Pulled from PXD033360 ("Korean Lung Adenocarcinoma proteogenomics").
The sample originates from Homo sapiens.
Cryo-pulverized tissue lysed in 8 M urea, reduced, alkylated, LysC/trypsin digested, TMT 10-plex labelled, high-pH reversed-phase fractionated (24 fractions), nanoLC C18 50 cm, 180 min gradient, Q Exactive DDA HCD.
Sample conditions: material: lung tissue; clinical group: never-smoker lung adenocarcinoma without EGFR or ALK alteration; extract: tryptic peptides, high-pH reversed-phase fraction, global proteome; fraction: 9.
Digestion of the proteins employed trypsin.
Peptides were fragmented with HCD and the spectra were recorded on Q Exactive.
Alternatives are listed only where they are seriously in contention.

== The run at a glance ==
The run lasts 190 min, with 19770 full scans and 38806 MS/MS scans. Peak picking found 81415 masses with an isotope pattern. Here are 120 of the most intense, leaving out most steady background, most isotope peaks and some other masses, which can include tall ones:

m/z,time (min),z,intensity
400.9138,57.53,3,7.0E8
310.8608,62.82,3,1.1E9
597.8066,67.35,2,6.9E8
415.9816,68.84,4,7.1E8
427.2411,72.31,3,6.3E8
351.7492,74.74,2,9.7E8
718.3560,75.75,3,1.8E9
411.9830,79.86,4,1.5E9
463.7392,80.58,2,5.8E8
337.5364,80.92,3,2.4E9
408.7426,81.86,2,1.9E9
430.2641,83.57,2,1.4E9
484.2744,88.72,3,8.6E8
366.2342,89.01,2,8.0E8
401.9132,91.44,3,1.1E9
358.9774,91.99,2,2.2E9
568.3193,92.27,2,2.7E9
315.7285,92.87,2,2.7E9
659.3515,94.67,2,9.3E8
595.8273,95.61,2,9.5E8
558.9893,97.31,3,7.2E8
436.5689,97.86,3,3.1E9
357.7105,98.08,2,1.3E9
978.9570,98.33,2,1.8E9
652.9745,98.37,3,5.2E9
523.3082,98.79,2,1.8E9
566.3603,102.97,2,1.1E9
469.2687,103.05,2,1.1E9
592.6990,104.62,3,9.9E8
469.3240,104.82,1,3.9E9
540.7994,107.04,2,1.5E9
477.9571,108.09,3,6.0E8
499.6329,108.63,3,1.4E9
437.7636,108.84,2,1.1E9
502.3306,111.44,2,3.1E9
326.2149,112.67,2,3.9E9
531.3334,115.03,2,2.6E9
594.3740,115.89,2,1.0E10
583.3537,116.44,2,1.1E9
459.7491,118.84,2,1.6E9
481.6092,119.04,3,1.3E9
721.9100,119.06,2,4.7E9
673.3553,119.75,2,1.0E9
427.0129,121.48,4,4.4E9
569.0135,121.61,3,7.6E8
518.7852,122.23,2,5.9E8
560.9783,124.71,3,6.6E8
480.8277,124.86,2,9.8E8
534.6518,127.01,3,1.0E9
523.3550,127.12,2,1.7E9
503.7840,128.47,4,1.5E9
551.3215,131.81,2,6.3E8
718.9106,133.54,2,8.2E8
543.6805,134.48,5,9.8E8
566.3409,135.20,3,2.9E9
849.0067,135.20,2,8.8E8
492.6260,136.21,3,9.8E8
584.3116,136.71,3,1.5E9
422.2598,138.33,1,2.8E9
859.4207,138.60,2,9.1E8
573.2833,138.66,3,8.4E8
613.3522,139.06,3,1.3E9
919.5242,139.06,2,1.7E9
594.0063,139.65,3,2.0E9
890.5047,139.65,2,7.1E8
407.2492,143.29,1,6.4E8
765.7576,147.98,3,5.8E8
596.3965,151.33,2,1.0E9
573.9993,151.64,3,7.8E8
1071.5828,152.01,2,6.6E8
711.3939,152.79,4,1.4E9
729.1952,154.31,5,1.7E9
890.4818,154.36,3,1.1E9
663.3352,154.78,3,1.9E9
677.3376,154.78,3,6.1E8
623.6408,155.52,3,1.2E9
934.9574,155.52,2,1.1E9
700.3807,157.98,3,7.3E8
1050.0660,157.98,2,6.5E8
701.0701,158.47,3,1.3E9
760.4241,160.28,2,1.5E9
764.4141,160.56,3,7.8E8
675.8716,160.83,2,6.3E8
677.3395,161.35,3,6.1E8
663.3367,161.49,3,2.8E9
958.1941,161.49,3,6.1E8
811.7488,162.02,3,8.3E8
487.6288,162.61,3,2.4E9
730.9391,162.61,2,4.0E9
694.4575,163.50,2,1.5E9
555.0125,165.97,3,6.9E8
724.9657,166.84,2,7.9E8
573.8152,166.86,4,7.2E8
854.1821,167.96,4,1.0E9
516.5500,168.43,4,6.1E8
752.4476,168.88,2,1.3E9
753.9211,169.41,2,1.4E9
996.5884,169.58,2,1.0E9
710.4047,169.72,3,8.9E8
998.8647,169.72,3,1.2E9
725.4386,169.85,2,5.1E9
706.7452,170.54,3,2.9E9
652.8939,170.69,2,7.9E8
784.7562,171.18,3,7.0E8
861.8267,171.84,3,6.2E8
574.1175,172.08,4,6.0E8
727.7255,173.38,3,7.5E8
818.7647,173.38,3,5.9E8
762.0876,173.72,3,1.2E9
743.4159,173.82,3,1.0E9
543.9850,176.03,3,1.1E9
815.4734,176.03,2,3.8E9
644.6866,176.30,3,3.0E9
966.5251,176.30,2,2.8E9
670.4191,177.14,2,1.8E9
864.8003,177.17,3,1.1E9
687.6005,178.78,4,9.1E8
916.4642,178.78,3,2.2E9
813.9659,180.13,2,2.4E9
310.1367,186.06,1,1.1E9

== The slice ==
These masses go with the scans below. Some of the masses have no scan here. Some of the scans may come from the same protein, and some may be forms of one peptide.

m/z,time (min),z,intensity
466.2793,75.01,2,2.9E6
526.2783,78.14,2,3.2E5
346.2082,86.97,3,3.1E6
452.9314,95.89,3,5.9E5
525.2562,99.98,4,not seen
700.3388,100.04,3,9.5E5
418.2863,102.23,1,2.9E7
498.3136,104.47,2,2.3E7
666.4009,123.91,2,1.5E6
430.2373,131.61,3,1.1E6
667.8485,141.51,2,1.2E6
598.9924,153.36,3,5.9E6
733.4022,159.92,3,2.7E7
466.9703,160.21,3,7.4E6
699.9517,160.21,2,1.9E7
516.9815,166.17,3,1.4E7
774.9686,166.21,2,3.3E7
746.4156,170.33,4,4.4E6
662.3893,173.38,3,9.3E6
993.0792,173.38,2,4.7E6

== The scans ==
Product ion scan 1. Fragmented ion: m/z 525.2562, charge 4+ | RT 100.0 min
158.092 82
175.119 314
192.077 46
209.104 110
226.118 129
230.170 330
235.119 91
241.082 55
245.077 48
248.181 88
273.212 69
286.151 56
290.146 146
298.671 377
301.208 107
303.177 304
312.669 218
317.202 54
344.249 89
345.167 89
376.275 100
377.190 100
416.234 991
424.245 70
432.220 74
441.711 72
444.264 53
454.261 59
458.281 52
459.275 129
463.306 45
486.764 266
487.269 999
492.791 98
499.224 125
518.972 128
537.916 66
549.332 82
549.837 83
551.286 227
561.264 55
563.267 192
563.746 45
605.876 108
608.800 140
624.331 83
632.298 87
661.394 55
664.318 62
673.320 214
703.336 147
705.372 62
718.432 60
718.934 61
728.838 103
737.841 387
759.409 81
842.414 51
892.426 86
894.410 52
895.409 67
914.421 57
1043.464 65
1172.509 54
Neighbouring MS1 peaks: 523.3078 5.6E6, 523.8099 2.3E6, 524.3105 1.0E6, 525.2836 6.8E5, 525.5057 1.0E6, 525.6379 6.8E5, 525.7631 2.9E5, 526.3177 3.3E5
Potential peptides: {"(tmt)-ADAHEEDELRAAEEQR": 0.99}
Protein: Coiled-coil domain-containing protein 93 (CCDC93, Q567U6)
Fragment assignments:
y1-NH3: 158.092
y1: 175.119
internal AH: 209.104
tag ion: 230.170
internal ED: 245.077
a1: 273.212
y2-NH3: 286.151
b1: 301.208
y2: 303.177
b4 2+: 312.669
b5 2+: 377.190
b2: 416.234
y3: 432.220
b6 2+: 441.711
a3: 459.275
y8 2+: 486.764
b3: 487.269
b7 2+: 499.224
y13 3+: 537.916
y9 2+: 551.286
y4: 561.264
b8 2+: 563.746
y10 2+: 608.800
b4: 624.331
y5: 632.298
y11-H2O 2+: 664.318
y11 2+: 673.320
y6: 703.336
y12-H2O 2+: 728.838
y12 2+: 737.841
y7-NH3: 842.414

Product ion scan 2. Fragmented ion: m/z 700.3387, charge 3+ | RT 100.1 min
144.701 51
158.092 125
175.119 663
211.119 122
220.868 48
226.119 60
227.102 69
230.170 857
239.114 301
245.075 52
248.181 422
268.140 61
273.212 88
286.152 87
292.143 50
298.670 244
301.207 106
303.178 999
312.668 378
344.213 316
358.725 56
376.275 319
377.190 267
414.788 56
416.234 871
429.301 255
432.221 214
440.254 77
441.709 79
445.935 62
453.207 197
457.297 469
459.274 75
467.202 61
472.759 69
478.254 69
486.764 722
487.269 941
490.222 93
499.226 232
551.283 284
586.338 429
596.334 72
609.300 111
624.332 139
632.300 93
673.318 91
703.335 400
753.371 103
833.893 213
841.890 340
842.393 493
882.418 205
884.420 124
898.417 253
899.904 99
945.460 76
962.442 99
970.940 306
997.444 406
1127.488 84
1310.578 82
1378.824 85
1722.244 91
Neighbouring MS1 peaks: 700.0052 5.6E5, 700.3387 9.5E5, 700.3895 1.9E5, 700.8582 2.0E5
Potential peptides: {"(tmt)-ADAHEEDELRAAEEQR with an M+1 precursor": 0.99}
Protein: Coiled-coil domain-containing protein 93 (CCDC93, Q567U6)
Fragment assignments:
y1-NH3: 158.092
y1: 175.119
tag ion: 230.170
internal ED: 245.075
a1: 273.212
y2-NH3: 286.152
b1: 301.207
y2: 303.178
b4 2+: 312.668
b5 2+: 377.190
b2: 416.234
y3: 432.221
b6 2+: 441.709
a3: 459.274
y8-NH3 2+: 478.254
y8 2+: 486.764
b3: 487.269
b7-H2O 2+: 490.222
b7 2+: 499.226
y9 2+: 551.283
a4: 596.334
b4: 624.332
y5: 632.300
y11 2+: 673.318
y6: 703.335
b5: 753.371
b13 2+: 833.893
y14 2+: 841.890
y14 2+ isotope: 842.393
b6: 882.418
b14 2+: 898.417
b15 2+: 962.442
b7: 997.444

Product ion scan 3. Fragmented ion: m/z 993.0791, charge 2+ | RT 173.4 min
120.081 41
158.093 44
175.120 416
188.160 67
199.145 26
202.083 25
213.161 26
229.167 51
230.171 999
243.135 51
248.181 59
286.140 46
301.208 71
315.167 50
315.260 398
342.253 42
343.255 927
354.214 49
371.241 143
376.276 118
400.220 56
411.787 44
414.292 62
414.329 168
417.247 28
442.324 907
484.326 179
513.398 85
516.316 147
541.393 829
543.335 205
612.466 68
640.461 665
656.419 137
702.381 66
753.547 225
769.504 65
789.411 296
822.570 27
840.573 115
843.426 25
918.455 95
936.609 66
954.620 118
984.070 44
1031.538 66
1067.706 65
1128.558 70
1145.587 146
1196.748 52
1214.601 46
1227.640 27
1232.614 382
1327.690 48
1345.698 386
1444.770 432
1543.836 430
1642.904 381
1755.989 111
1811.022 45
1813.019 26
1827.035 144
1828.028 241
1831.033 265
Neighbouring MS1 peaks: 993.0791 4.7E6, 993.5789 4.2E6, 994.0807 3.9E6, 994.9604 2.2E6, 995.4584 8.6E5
Potential peptides: {"(tmt)-LVVVISNIESGEVLER": 0.99}
Protein: Mitotic spindle assembly checkpoint protein MAD2A (MAD2L1, Q13257)
Fragment assignments:
y1-NH3: 158.093
y1: 175.120
internal VV: 199.145
internal SN: 202.083
internal VI: 213.161
tag ion: 230.171
internal IE: 243.135
internal GEV: 286.140
internal ISN: 315.167
a1: 315.260
b1: 343.255
y3-NH3: 400.220
a2: 414.329
y3: 417.247
b2: 442.324
a3: 513.398
y4: 516.316
b3: 541.393
a4: 612.466
b4: 640.461
y6: 702.381
b5: 753.547
y7: 789.411
b6-H2O: 822.570
b6: 840.573
y8: 918.455
b7-H2O: 936.609
b7: 954.620
prec-H2O 2+: 984.070
y9: 1031.538
b8: 1067.706
y10-NH3: 1128.558
y10: 1145.587
b9: 1196.748
y11-H2O: 1214.601
y11: 1232.614
y12-H2O: 1327.690
y12: 1345.698
y13: 1444.770
y14: 1543.836
y15: 1642.904

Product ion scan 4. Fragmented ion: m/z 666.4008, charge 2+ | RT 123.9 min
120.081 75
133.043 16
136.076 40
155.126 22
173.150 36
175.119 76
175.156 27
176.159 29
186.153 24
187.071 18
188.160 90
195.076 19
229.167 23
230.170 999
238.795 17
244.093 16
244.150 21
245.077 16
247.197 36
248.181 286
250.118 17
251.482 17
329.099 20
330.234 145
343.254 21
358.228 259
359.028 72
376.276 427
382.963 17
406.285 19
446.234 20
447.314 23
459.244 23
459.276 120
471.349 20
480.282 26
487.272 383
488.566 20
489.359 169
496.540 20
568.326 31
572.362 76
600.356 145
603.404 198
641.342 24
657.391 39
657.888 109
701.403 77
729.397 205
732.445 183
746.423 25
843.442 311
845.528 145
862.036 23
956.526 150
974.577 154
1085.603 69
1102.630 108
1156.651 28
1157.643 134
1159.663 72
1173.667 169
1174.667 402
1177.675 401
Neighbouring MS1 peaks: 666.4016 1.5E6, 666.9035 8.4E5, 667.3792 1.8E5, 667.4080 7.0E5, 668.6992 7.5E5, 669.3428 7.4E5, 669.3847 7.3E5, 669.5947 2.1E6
Potential peptides: {"(tmt)-QEIENLK(tmt)": 0.50, "(tmt)-QELENLK(tmt)": 0.50}
Protein: Coiled-coil domain-containing protein 93 (CCDC93, Q567U6) (or a close relative)
Fragment assignments, taking the likeliest candidate:
tag ion: 230.170
internal EN: 244.093
a1: 330.234
b1: 358.228
y1: 376.276
a2: 459.276
y2-H2O: 471.349
b2: 487.272
y2: 489.359
a3: 572.362
b3: 600.356
y3: 603.404
prec-H2O 2+: 657.391
prec-NH3 2+: 657.888
a4: 701.403
b4: 729.397
y4: 732.445
b5: 843.442
y5: 845.528
b6: 956.526
y6: 974.577

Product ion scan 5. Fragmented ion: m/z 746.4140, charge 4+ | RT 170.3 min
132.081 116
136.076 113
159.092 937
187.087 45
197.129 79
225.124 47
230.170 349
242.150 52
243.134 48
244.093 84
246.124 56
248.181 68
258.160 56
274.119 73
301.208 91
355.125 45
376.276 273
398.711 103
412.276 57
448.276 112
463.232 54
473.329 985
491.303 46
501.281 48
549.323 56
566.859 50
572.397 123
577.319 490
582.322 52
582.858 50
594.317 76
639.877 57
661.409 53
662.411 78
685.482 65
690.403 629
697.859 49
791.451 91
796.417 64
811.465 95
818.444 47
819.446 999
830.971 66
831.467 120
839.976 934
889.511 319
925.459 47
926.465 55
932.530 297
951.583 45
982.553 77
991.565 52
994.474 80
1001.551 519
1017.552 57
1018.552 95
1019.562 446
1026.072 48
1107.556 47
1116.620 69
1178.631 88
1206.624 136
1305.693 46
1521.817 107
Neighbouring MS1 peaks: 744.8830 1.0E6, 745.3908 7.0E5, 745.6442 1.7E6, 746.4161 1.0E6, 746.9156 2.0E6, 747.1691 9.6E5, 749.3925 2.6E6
Potential peptides: {"(tmt)-AFELELSWVGELTNGRHEIVPK(tmt)": 0.99}
Protein: Proteasome subunit alpha type-3 (PSMA3, P25788)
Fragment assignments:
Imm-W: 159.092
internal VP: 197.129
internal EL-H2O: 225.124
tag ion: 230.170
internal EL: 243.134
internal SW-CO: 246.124
internal SW: 274.119
b1: 301.208
y1: 376.276
b2: 448.276
y2: 473.329
a3: 549.323
y3: 572.397
b3: 577.319
y8 2+: 582.858
y9 2+: 639.877
a4: 662.411
y4: 685.482
b4: 690.403
a5: 791.451
y12 2+: 811.465
b5: 819.446
y13-H2O 2+: 830.971
y13-NH3 2+: 831.467
y13 2+: 839.976
y14 2+: 889.511
b6: 932.530
y6: 951.583
y15 2+: 982.553
a7: 991.565
b7-H2O: 1001.551
y16-NH3 2+: 1017.552
b7: 1019.562
y16 2+: 1026.072

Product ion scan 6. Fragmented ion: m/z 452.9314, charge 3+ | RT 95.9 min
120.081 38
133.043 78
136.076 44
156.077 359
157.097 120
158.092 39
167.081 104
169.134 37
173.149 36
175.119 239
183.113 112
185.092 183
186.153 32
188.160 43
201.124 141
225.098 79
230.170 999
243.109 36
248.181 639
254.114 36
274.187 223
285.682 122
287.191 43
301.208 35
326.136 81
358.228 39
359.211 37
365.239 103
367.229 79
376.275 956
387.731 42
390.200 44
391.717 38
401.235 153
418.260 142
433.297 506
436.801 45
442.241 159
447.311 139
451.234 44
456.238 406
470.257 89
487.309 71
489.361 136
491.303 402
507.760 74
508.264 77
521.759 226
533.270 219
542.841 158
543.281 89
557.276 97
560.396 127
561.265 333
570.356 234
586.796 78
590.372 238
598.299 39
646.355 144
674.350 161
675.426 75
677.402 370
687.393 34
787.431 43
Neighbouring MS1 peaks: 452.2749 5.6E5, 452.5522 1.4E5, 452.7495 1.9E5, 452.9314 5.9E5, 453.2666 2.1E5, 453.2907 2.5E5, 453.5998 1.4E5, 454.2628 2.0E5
Potential peptides: {"(tmt)-GNC(cam)ILHGK(tmt)": 0.99}
Protein: Zinc finger protein 32 (ZNF32, P17041)
Fragment assignments:
Imm-C(cam): 133.043
tag ion: 230.170
y3 2+: 285.682
b1: 287.191
y1: 376.275
b2: 401.235
y2: 433.297
a3: 533.270
b3: 561.265
y3: 570.356
a4: 646.355
b4: 674.350
b5: 787.431

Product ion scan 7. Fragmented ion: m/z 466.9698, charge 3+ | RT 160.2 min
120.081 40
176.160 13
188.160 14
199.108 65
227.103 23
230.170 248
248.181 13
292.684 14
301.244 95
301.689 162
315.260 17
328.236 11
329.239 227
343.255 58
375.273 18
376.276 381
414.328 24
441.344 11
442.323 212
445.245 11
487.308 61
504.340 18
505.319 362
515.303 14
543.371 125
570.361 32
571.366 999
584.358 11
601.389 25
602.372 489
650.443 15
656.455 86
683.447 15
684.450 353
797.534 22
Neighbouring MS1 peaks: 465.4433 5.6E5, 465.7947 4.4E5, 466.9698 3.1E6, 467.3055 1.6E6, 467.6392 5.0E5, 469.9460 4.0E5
Potential peptides: {"(tmt)-VIELLPEK(tmt)": 0.99}
Protein: Rab3 GTPase-activating protein non-catalytic subunit (RAB3GAP2, Q9H2M9)
Fragment assignments:
internal PE-CO: 199.108
internal PE: 227.103
tag ion: 230.170
y3-H2O 2+: 292.684
a1: 301.244
y3 2+: 301.689
b1: 329.239
y1: 376.276
a2: 414.328
b2: 442.323
y2-H2O: 487.308
y2: 505.319
a3: 543.371
b3: 571.366
y3-H2O: 584.358
y3: 602.372
a4: 656.455
b4: 684.450
b5: 797.534

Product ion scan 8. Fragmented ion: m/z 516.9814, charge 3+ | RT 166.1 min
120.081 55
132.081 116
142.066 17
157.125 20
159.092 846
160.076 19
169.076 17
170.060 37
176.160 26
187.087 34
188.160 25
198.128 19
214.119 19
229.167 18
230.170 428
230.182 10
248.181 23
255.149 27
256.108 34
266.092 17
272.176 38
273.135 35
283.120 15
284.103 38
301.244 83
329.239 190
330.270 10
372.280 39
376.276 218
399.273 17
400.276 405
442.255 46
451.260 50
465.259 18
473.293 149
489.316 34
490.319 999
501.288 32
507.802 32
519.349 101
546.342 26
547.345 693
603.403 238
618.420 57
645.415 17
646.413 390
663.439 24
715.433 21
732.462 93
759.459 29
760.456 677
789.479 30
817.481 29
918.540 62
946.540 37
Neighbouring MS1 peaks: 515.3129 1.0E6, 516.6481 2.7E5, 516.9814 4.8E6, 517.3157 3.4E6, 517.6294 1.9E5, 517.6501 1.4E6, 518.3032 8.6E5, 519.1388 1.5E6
Potential peptides: {"(tmt)-VAFVNWINK(tmt)": 0.99}
Protein: Plastin-1 (PLS1, Q14651)
Fragment assignments:
Imm-F: 120.081
Imm-W: 159.092
internal VN: 214.119
tag ion: 230.170
a1: 301.244
b1: 329.239
a2: 372.280
y1: 376.276
b2: 400.276
y2-NH3: 473.293
y2: 490.319
a3: 519.349
b3: 547.345
y3: 603.403
a4: 618.420
b4: 646.413
a5: 732.462
b5: 760.456
y4: 789.479
a6: 918.540
b6: 946.540

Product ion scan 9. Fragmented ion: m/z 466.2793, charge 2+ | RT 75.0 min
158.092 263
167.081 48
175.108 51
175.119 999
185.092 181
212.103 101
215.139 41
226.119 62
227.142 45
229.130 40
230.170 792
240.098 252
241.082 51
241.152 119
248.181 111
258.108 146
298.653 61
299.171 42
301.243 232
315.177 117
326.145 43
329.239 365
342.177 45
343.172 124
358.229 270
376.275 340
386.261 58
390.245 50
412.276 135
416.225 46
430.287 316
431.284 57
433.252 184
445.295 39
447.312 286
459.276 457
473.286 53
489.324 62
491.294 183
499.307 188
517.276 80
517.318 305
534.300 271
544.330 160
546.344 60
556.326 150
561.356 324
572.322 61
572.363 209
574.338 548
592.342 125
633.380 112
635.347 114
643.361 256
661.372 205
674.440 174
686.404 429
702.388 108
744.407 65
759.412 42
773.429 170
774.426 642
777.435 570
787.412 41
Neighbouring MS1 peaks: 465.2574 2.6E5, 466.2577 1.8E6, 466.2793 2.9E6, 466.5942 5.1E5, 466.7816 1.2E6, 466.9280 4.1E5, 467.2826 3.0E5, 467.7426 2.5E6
Potential peptides: no reliable match

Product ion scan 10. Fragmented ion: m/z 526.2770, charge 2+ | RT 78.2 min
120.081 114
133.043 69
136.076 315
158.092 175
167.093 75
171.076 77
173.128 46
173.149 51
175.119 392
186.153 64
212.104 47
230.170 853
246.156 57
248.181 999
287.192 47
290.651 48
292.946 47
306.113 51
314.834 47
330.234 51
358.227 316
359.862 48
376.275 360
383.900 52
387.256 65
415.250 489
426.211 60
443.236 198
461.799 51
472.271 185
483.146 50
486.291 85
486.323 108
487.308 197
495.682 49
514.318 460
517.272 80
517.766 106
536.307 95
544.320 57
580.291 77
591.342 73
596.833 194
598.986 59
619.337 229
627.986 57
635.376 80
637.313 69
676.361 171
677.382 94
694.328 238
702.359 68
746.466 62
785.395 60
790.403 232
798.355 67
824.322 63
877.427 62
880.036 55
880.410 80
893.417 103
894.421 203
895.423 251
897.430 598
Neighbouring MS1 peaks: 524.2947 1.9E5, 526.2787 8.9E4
Potential peptides: {"(tmt)-QGGFGNSR": 0.99}
Protein: TAR DNA-binding protein 43 (TARDBP, Q13148)
Fragment assignments:
Imm-F: 120.081
y1-NH3: 158.092
y1: 175.119
tag ion: 230.170
a1: 330.234
b1: 358.227
a2: 387.256
b2: 415.250
b3: 472.271
prec-H2O 2+: 517.272
prec-NH3 2+: 517.766
y5: 580.291
a4: 591.342
b4: 619.337
y6: 637.313
b5: 676.361
y7: 694.328
b6: 790.403
b7: 877.427

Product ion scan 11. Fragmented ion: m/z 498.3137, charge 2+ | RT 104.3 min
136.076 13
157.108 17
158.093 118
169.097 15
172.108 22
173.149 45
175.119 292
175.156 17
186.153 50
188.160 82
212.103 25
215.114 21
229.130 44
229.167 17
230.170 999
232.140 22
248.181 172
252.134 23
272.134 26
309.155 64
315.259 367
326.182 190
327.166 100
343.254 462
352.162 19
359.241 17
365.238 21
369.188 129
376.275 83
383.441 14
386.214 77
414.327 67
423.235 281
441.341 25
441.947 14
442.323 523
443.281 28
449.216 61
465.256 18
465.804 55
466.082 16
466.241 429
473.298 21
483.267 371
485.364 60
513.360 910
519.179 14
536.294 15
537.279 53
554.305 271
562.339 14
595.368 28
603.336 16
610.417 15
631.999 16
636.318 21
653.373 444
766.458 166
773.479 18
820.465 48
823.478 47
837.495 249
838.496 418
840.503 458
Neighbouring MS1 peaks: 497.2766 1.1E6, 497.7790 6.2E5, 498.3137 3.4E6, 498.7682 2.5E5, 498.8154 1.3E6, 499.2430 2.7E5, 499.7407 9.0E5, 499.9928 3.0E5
Potential peptides: {"(tmt)-IVAPPGGR": 0.99}
Protein: Dihydropyrimidinase-related protein 3 (DPYSL3, Q14195) (or a close relative)
Fragment assignments:
y1-H2O: 157.108
y1-NH3: 158.093
internal AP: 169.097
y1: 175.119
internal PGG: 212.103
y2-NH3: 215.114
tag ion: 230.170
y2: 232.140
internal PPG: 252.134
y3-NH3: 272.134
internal PPGG: 309.155
a1: 315.259
b1: 343.254
y4-NH3: 369.188
y4: 386.214
a2: 414.327
b2: 442.323
y5-NH3: 466.241
y5: 483.267
a3: 485.364
b3: 513.360
y6-NH3: 537.279
y6: 554.305
b4: 610.417
y7: 653.373

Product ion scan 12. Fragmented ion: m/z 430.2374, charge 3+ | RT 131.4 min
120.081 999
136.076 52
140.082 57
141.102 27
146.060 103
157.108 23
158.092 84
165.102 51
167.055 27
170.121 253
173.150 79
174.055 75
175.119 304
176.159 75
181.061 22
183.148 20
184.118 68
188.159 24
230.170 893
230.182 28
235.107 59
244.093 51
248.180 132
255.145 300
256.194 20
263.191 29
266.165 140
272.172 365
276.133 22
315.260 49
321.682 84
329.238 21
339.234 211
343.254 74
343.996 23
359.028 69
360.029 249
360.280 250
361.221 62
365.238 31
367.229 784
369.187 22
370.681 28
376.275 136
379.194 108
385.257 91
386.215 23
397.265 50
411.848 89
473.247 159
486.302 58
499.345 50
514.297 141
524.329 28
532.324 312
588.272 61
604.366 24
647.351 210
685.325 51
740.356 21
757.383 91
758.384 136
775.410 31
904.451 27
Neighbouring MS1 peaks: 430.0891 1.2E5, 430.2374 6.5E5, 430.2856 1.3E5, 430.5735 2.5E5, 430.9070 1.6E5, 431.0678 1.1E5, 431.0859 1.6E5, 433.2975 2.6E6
Potential peptides: {"(tmt)-HFQDFIPR": 0.99}
Protein: Transmembrane protein 135 (TMEM135, Q86UB9)
Fragment assignments:
Imm-F: 120.081
y1-H2O: 157.108
y1-NH3: 158.092
y1: 175.119
b1 2+: 184.118
tag ion: 230.170
internal QD: 244.093
y2-NH3: 255.145
y2: 272.172
internal FQ: 276.133
b3 2+: 321.682
a1: 339.234
b1: 367.229
b4-NH3 2+: 370.681
b4 2+: 379.194
y3: 385.257
a2: 486.302
b2: 514.297
y4: 532.324
y5: 647.351
b4-NH3: 740.356
b4: 757.383
y6-NH3: 758.384
y6: 775.410
b5: 904.451

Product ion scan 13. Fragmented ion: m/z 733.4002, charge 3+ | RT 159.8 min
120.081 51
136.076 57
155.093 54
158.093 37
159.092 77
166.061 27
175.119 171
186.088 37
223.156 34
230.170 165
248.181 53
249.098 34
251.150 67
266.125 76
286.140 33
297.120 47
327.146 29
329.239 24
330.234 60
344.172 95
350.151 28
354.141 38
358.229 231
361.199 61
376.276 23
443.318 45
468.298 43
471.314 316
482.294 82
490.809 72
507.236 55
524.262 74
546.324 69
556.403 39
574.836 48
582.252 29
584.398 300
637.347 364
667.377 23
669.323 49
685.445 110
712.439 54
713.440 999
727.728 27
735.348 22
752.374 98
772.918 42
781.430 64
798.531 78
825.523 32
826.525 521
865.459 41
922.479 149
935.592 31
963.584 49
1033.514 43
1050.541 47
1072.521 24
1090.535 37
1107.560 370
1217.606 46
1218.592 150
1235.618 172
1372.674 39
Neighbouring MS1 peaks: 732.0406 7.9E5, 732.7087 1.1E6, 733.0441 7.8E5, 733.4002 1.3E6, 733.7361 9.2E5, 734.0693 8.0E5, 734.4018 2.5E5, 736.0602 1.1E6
Potential peptides: {"(tmt)-QLLELHQGQGLDIYWR": 0.99}
Protein: Geranylgeranyl pyrophosphate synthase (GGPS1, O95749)
Fragment assignments:
Imm-Y: 136.076
y1-NH3: 158.093
Imm-W: 159.092
y1: 175.119
internal QG: 186.088
internal LH-CO: 223.156
tag ion: 230.170
internal LH: 251.150
internal HQ: 266.125
internal GLD: 286.140
a1: 330.234
y2-NH3: 344.172
internal YW: 350.151
b1: 358.229
y2: 361.199
a2: 443.318
b2: 471.314
b6 2+: 482.294
y3-NH3: 507.236
y3: 524.262
b7 2+: 546.324
a3: 556.403
b8 2+: 574.836
b3: 584.398
y4: 637.347
b10 2+: 667.377
a4: 685.445
b4: 713.440
prec-NH3 3+: 727.728
y5-NH3: 735.348
y5: 752.374
b12-NH3 2+: 772.918
b12 2+: 781.430
a5: 798.531
b5: 826.525
y6: 865.459
y7: 922.479
a6: 935.592
b6: 963.584
y8-NH3: 1033.514
y8: 1050.541
y9-NH3: 1090.535
y9: 1107.560
y10-H2O: 1217.606
y10-NH3: 1218.592
y10: 1235.618
y11: 1372.674

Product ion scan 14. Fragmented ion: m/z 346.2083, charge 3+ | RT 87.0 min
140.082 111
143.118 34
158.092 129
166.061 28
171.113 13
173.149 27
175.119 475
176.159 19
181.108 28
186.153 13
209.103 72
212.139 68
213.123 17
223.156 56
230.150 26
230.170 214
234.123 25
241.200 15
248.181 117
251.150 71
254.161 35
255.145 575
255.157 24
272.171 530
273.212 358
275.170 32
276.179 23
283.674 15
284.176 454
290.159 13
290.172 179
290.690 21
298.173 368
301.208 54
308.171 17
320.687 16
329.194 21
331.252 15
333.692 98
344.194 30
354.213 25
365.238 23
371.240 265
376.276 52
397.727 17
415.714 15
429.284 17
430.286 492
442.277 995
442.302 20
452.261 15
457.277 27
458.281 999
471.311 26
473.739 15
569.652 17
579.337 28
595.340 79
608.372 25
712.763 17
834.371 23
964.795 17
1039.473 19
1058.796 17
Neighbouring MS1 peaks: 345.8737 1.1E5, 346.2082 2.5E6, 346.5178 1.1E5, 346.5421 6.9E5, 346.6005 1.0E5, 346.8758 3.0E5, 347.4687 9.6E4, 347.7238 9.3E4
Potential peptides: {"(tmt)-DLHAVPR": 0.98}
Protein: Dihydropyrimidinase-related protein 3 (DPYSL3, Q14195)
Fragment assignments:
internal AV-CO: 143.118
y1-NH3: 158.092
internal AV: 171.113
y1: 175.119
internal HA-CO: 181.108
internal HA: 209.103
internal LH-CO: 223.156
tag ion: 230.170
internal LH: 251.150
y2-H2O: 254.161
y2-NH3: 255.145
y2: 272.171
y5 2+: 290.172
b3 2+: 298.173
internal HAV: 308.171
b4 2+: 333.692
y3-NH3: 354.213
y3: 371.240
a2: 430.286
y4: 442.277
b2: 458.281
y5: 579.337
b3: 595.340

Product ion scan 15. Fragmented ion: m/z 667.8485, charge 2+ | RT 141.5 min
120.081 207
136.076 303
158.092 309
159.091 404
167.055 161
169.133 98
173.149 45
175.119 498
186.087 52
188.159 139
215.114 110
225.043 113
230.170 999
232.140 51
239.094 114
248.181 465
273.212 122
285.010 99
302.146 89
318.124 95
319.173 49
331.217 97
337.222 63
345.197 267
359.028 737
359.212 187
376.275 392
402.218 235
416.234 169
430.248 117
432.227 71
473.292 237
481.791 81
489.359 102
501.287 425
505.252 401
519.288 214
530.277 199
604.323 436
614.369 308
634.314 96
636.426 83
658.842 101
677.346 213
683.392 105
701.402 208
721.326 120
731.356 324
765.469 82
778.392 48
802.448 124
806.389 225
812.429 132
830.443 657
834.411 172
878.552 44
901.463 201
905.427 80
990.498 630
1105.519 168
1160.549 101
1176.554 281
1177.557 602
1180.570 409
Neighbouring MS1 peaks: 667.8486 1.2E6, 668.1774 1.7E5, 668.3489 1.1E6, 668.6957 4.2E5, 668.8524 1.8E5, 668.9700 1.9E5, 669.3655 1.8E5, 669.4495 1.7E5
Potential peptides: {"(tmt)-DGVLSEWSGR": 0.99}
Protein: Protein FAM91A1 (FAM91A1, Q658Y4)
Fragment assignments:
y1-NH3: 158.092
Imm-W: 159.091
y1: 175.119
y2-NH3: 215.114
tag ion: 230.170
y2: 232.140
y3-NH3: 302.146
y3: 319.173
b1: 345.197
b2: 402.218
a3: 473.292
b3: 501.287
y4: 505.252
b4: 614.369
prec-H2O 2+: 658.842
b5-H2O: 683.392
b5: 701.402
y6: 721.326
a6: 802.448
b6-H2O: 812.429
b6: 830.443
y7: 834.411
y9: 990.498
Likely also present: (tmt)-ADNFEYSDPVDGSISR/3 at m/z 667.65, with b2 416.234, y5 519.288, b3 530.277, y6 634.314, b4 677.346, b5 806.389

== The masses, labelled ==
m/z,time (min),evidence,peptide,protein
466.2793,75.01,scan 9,unknown,-
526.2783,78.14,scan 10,(tmt)-QGGFGNSR,TARDBP
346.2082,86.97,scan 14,(tmt)-DLHAVPR,DPYSL3
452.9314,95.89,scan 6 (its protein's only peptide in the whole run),(tmt)-GNC(cam)ILHGK(tmt),ZNF32 (rests on one peptide)
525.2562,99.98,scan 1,(tmt)-ADAHEEDELRAAEEQR,CCDC93
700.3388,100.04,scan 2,(tmt)-ADAHEEDELRAAEEQR with an M+1 precursor,CCDC93
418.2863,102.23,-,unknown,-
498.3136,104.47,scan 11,(tmt)-IVAPPGGR,DPYSL3 (or a close relative)
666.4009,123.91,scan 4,(tmt)-QEIENLK(tmt) (I or L uncertain),CCDC93 (or a close relative)
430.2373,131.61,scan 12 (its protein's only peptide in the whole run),(tmt)-HFQDFIPR,TMEM135 (rests on one peptide)
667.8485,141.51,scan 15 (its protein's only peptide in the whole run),(tmt)-DGVLSEWSGR,FAM91A1 (rests on one peptide)
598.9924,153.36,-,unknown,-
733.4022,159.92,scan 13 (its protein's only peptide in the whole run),(tmt)-QLLELHQGQGLDIYWR,GGPS1 (rests on one peptide)
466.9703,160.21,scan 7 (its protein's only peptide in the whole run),(tmt)-VIELLPEK(tmt),RAB3GAP2 (rests on one peptide)
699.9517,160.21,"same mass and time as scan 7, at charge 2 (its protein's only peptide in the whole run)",(tmt)-VIELLPEK(tmt),RAB3GAP2 (rests on one peptide)
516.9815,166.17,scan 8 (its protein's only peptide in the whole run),(tmt)-VAFVNWINK(tmt),PLS1 (rests on one peptide)
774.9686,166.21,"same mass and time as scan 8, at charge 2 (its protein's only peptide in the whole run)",(tmt)-VAFVNWINK(tmt),PLS1 (rests on one peptide)
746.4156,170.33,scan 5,(tmt)-AFELELSWVGELTNGRHEIVPK(tmt),PSMA3
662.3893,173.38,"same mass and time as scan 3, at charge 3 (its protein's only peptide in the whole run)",(tmt)-LVVVISNIESGEVLER,MAD2L1 (rests on one peptide)
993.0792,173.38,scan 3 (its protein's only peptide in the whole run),(tmt)-LVVVISNIESGEVLER,MAD2L1 (rests on one peptide)

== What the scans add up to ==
- Scans 1, 2 and 4: 2 peptides of Coiled-coil domain-containing protein 93 (CCDC93, Q567U6). These scans cover residues 237-252 and 416-422 of its 631 residues. 1 of the peptides could also come from a close relative.
- Scans 11 and 14: 2 peptides of Dihydropyrimidinase-related protein 3 (DPYSL3, Q14195). These scans cover residues 490-496 and 556-563 of its 570 residues. 1 of the peptides could also come from a close relative.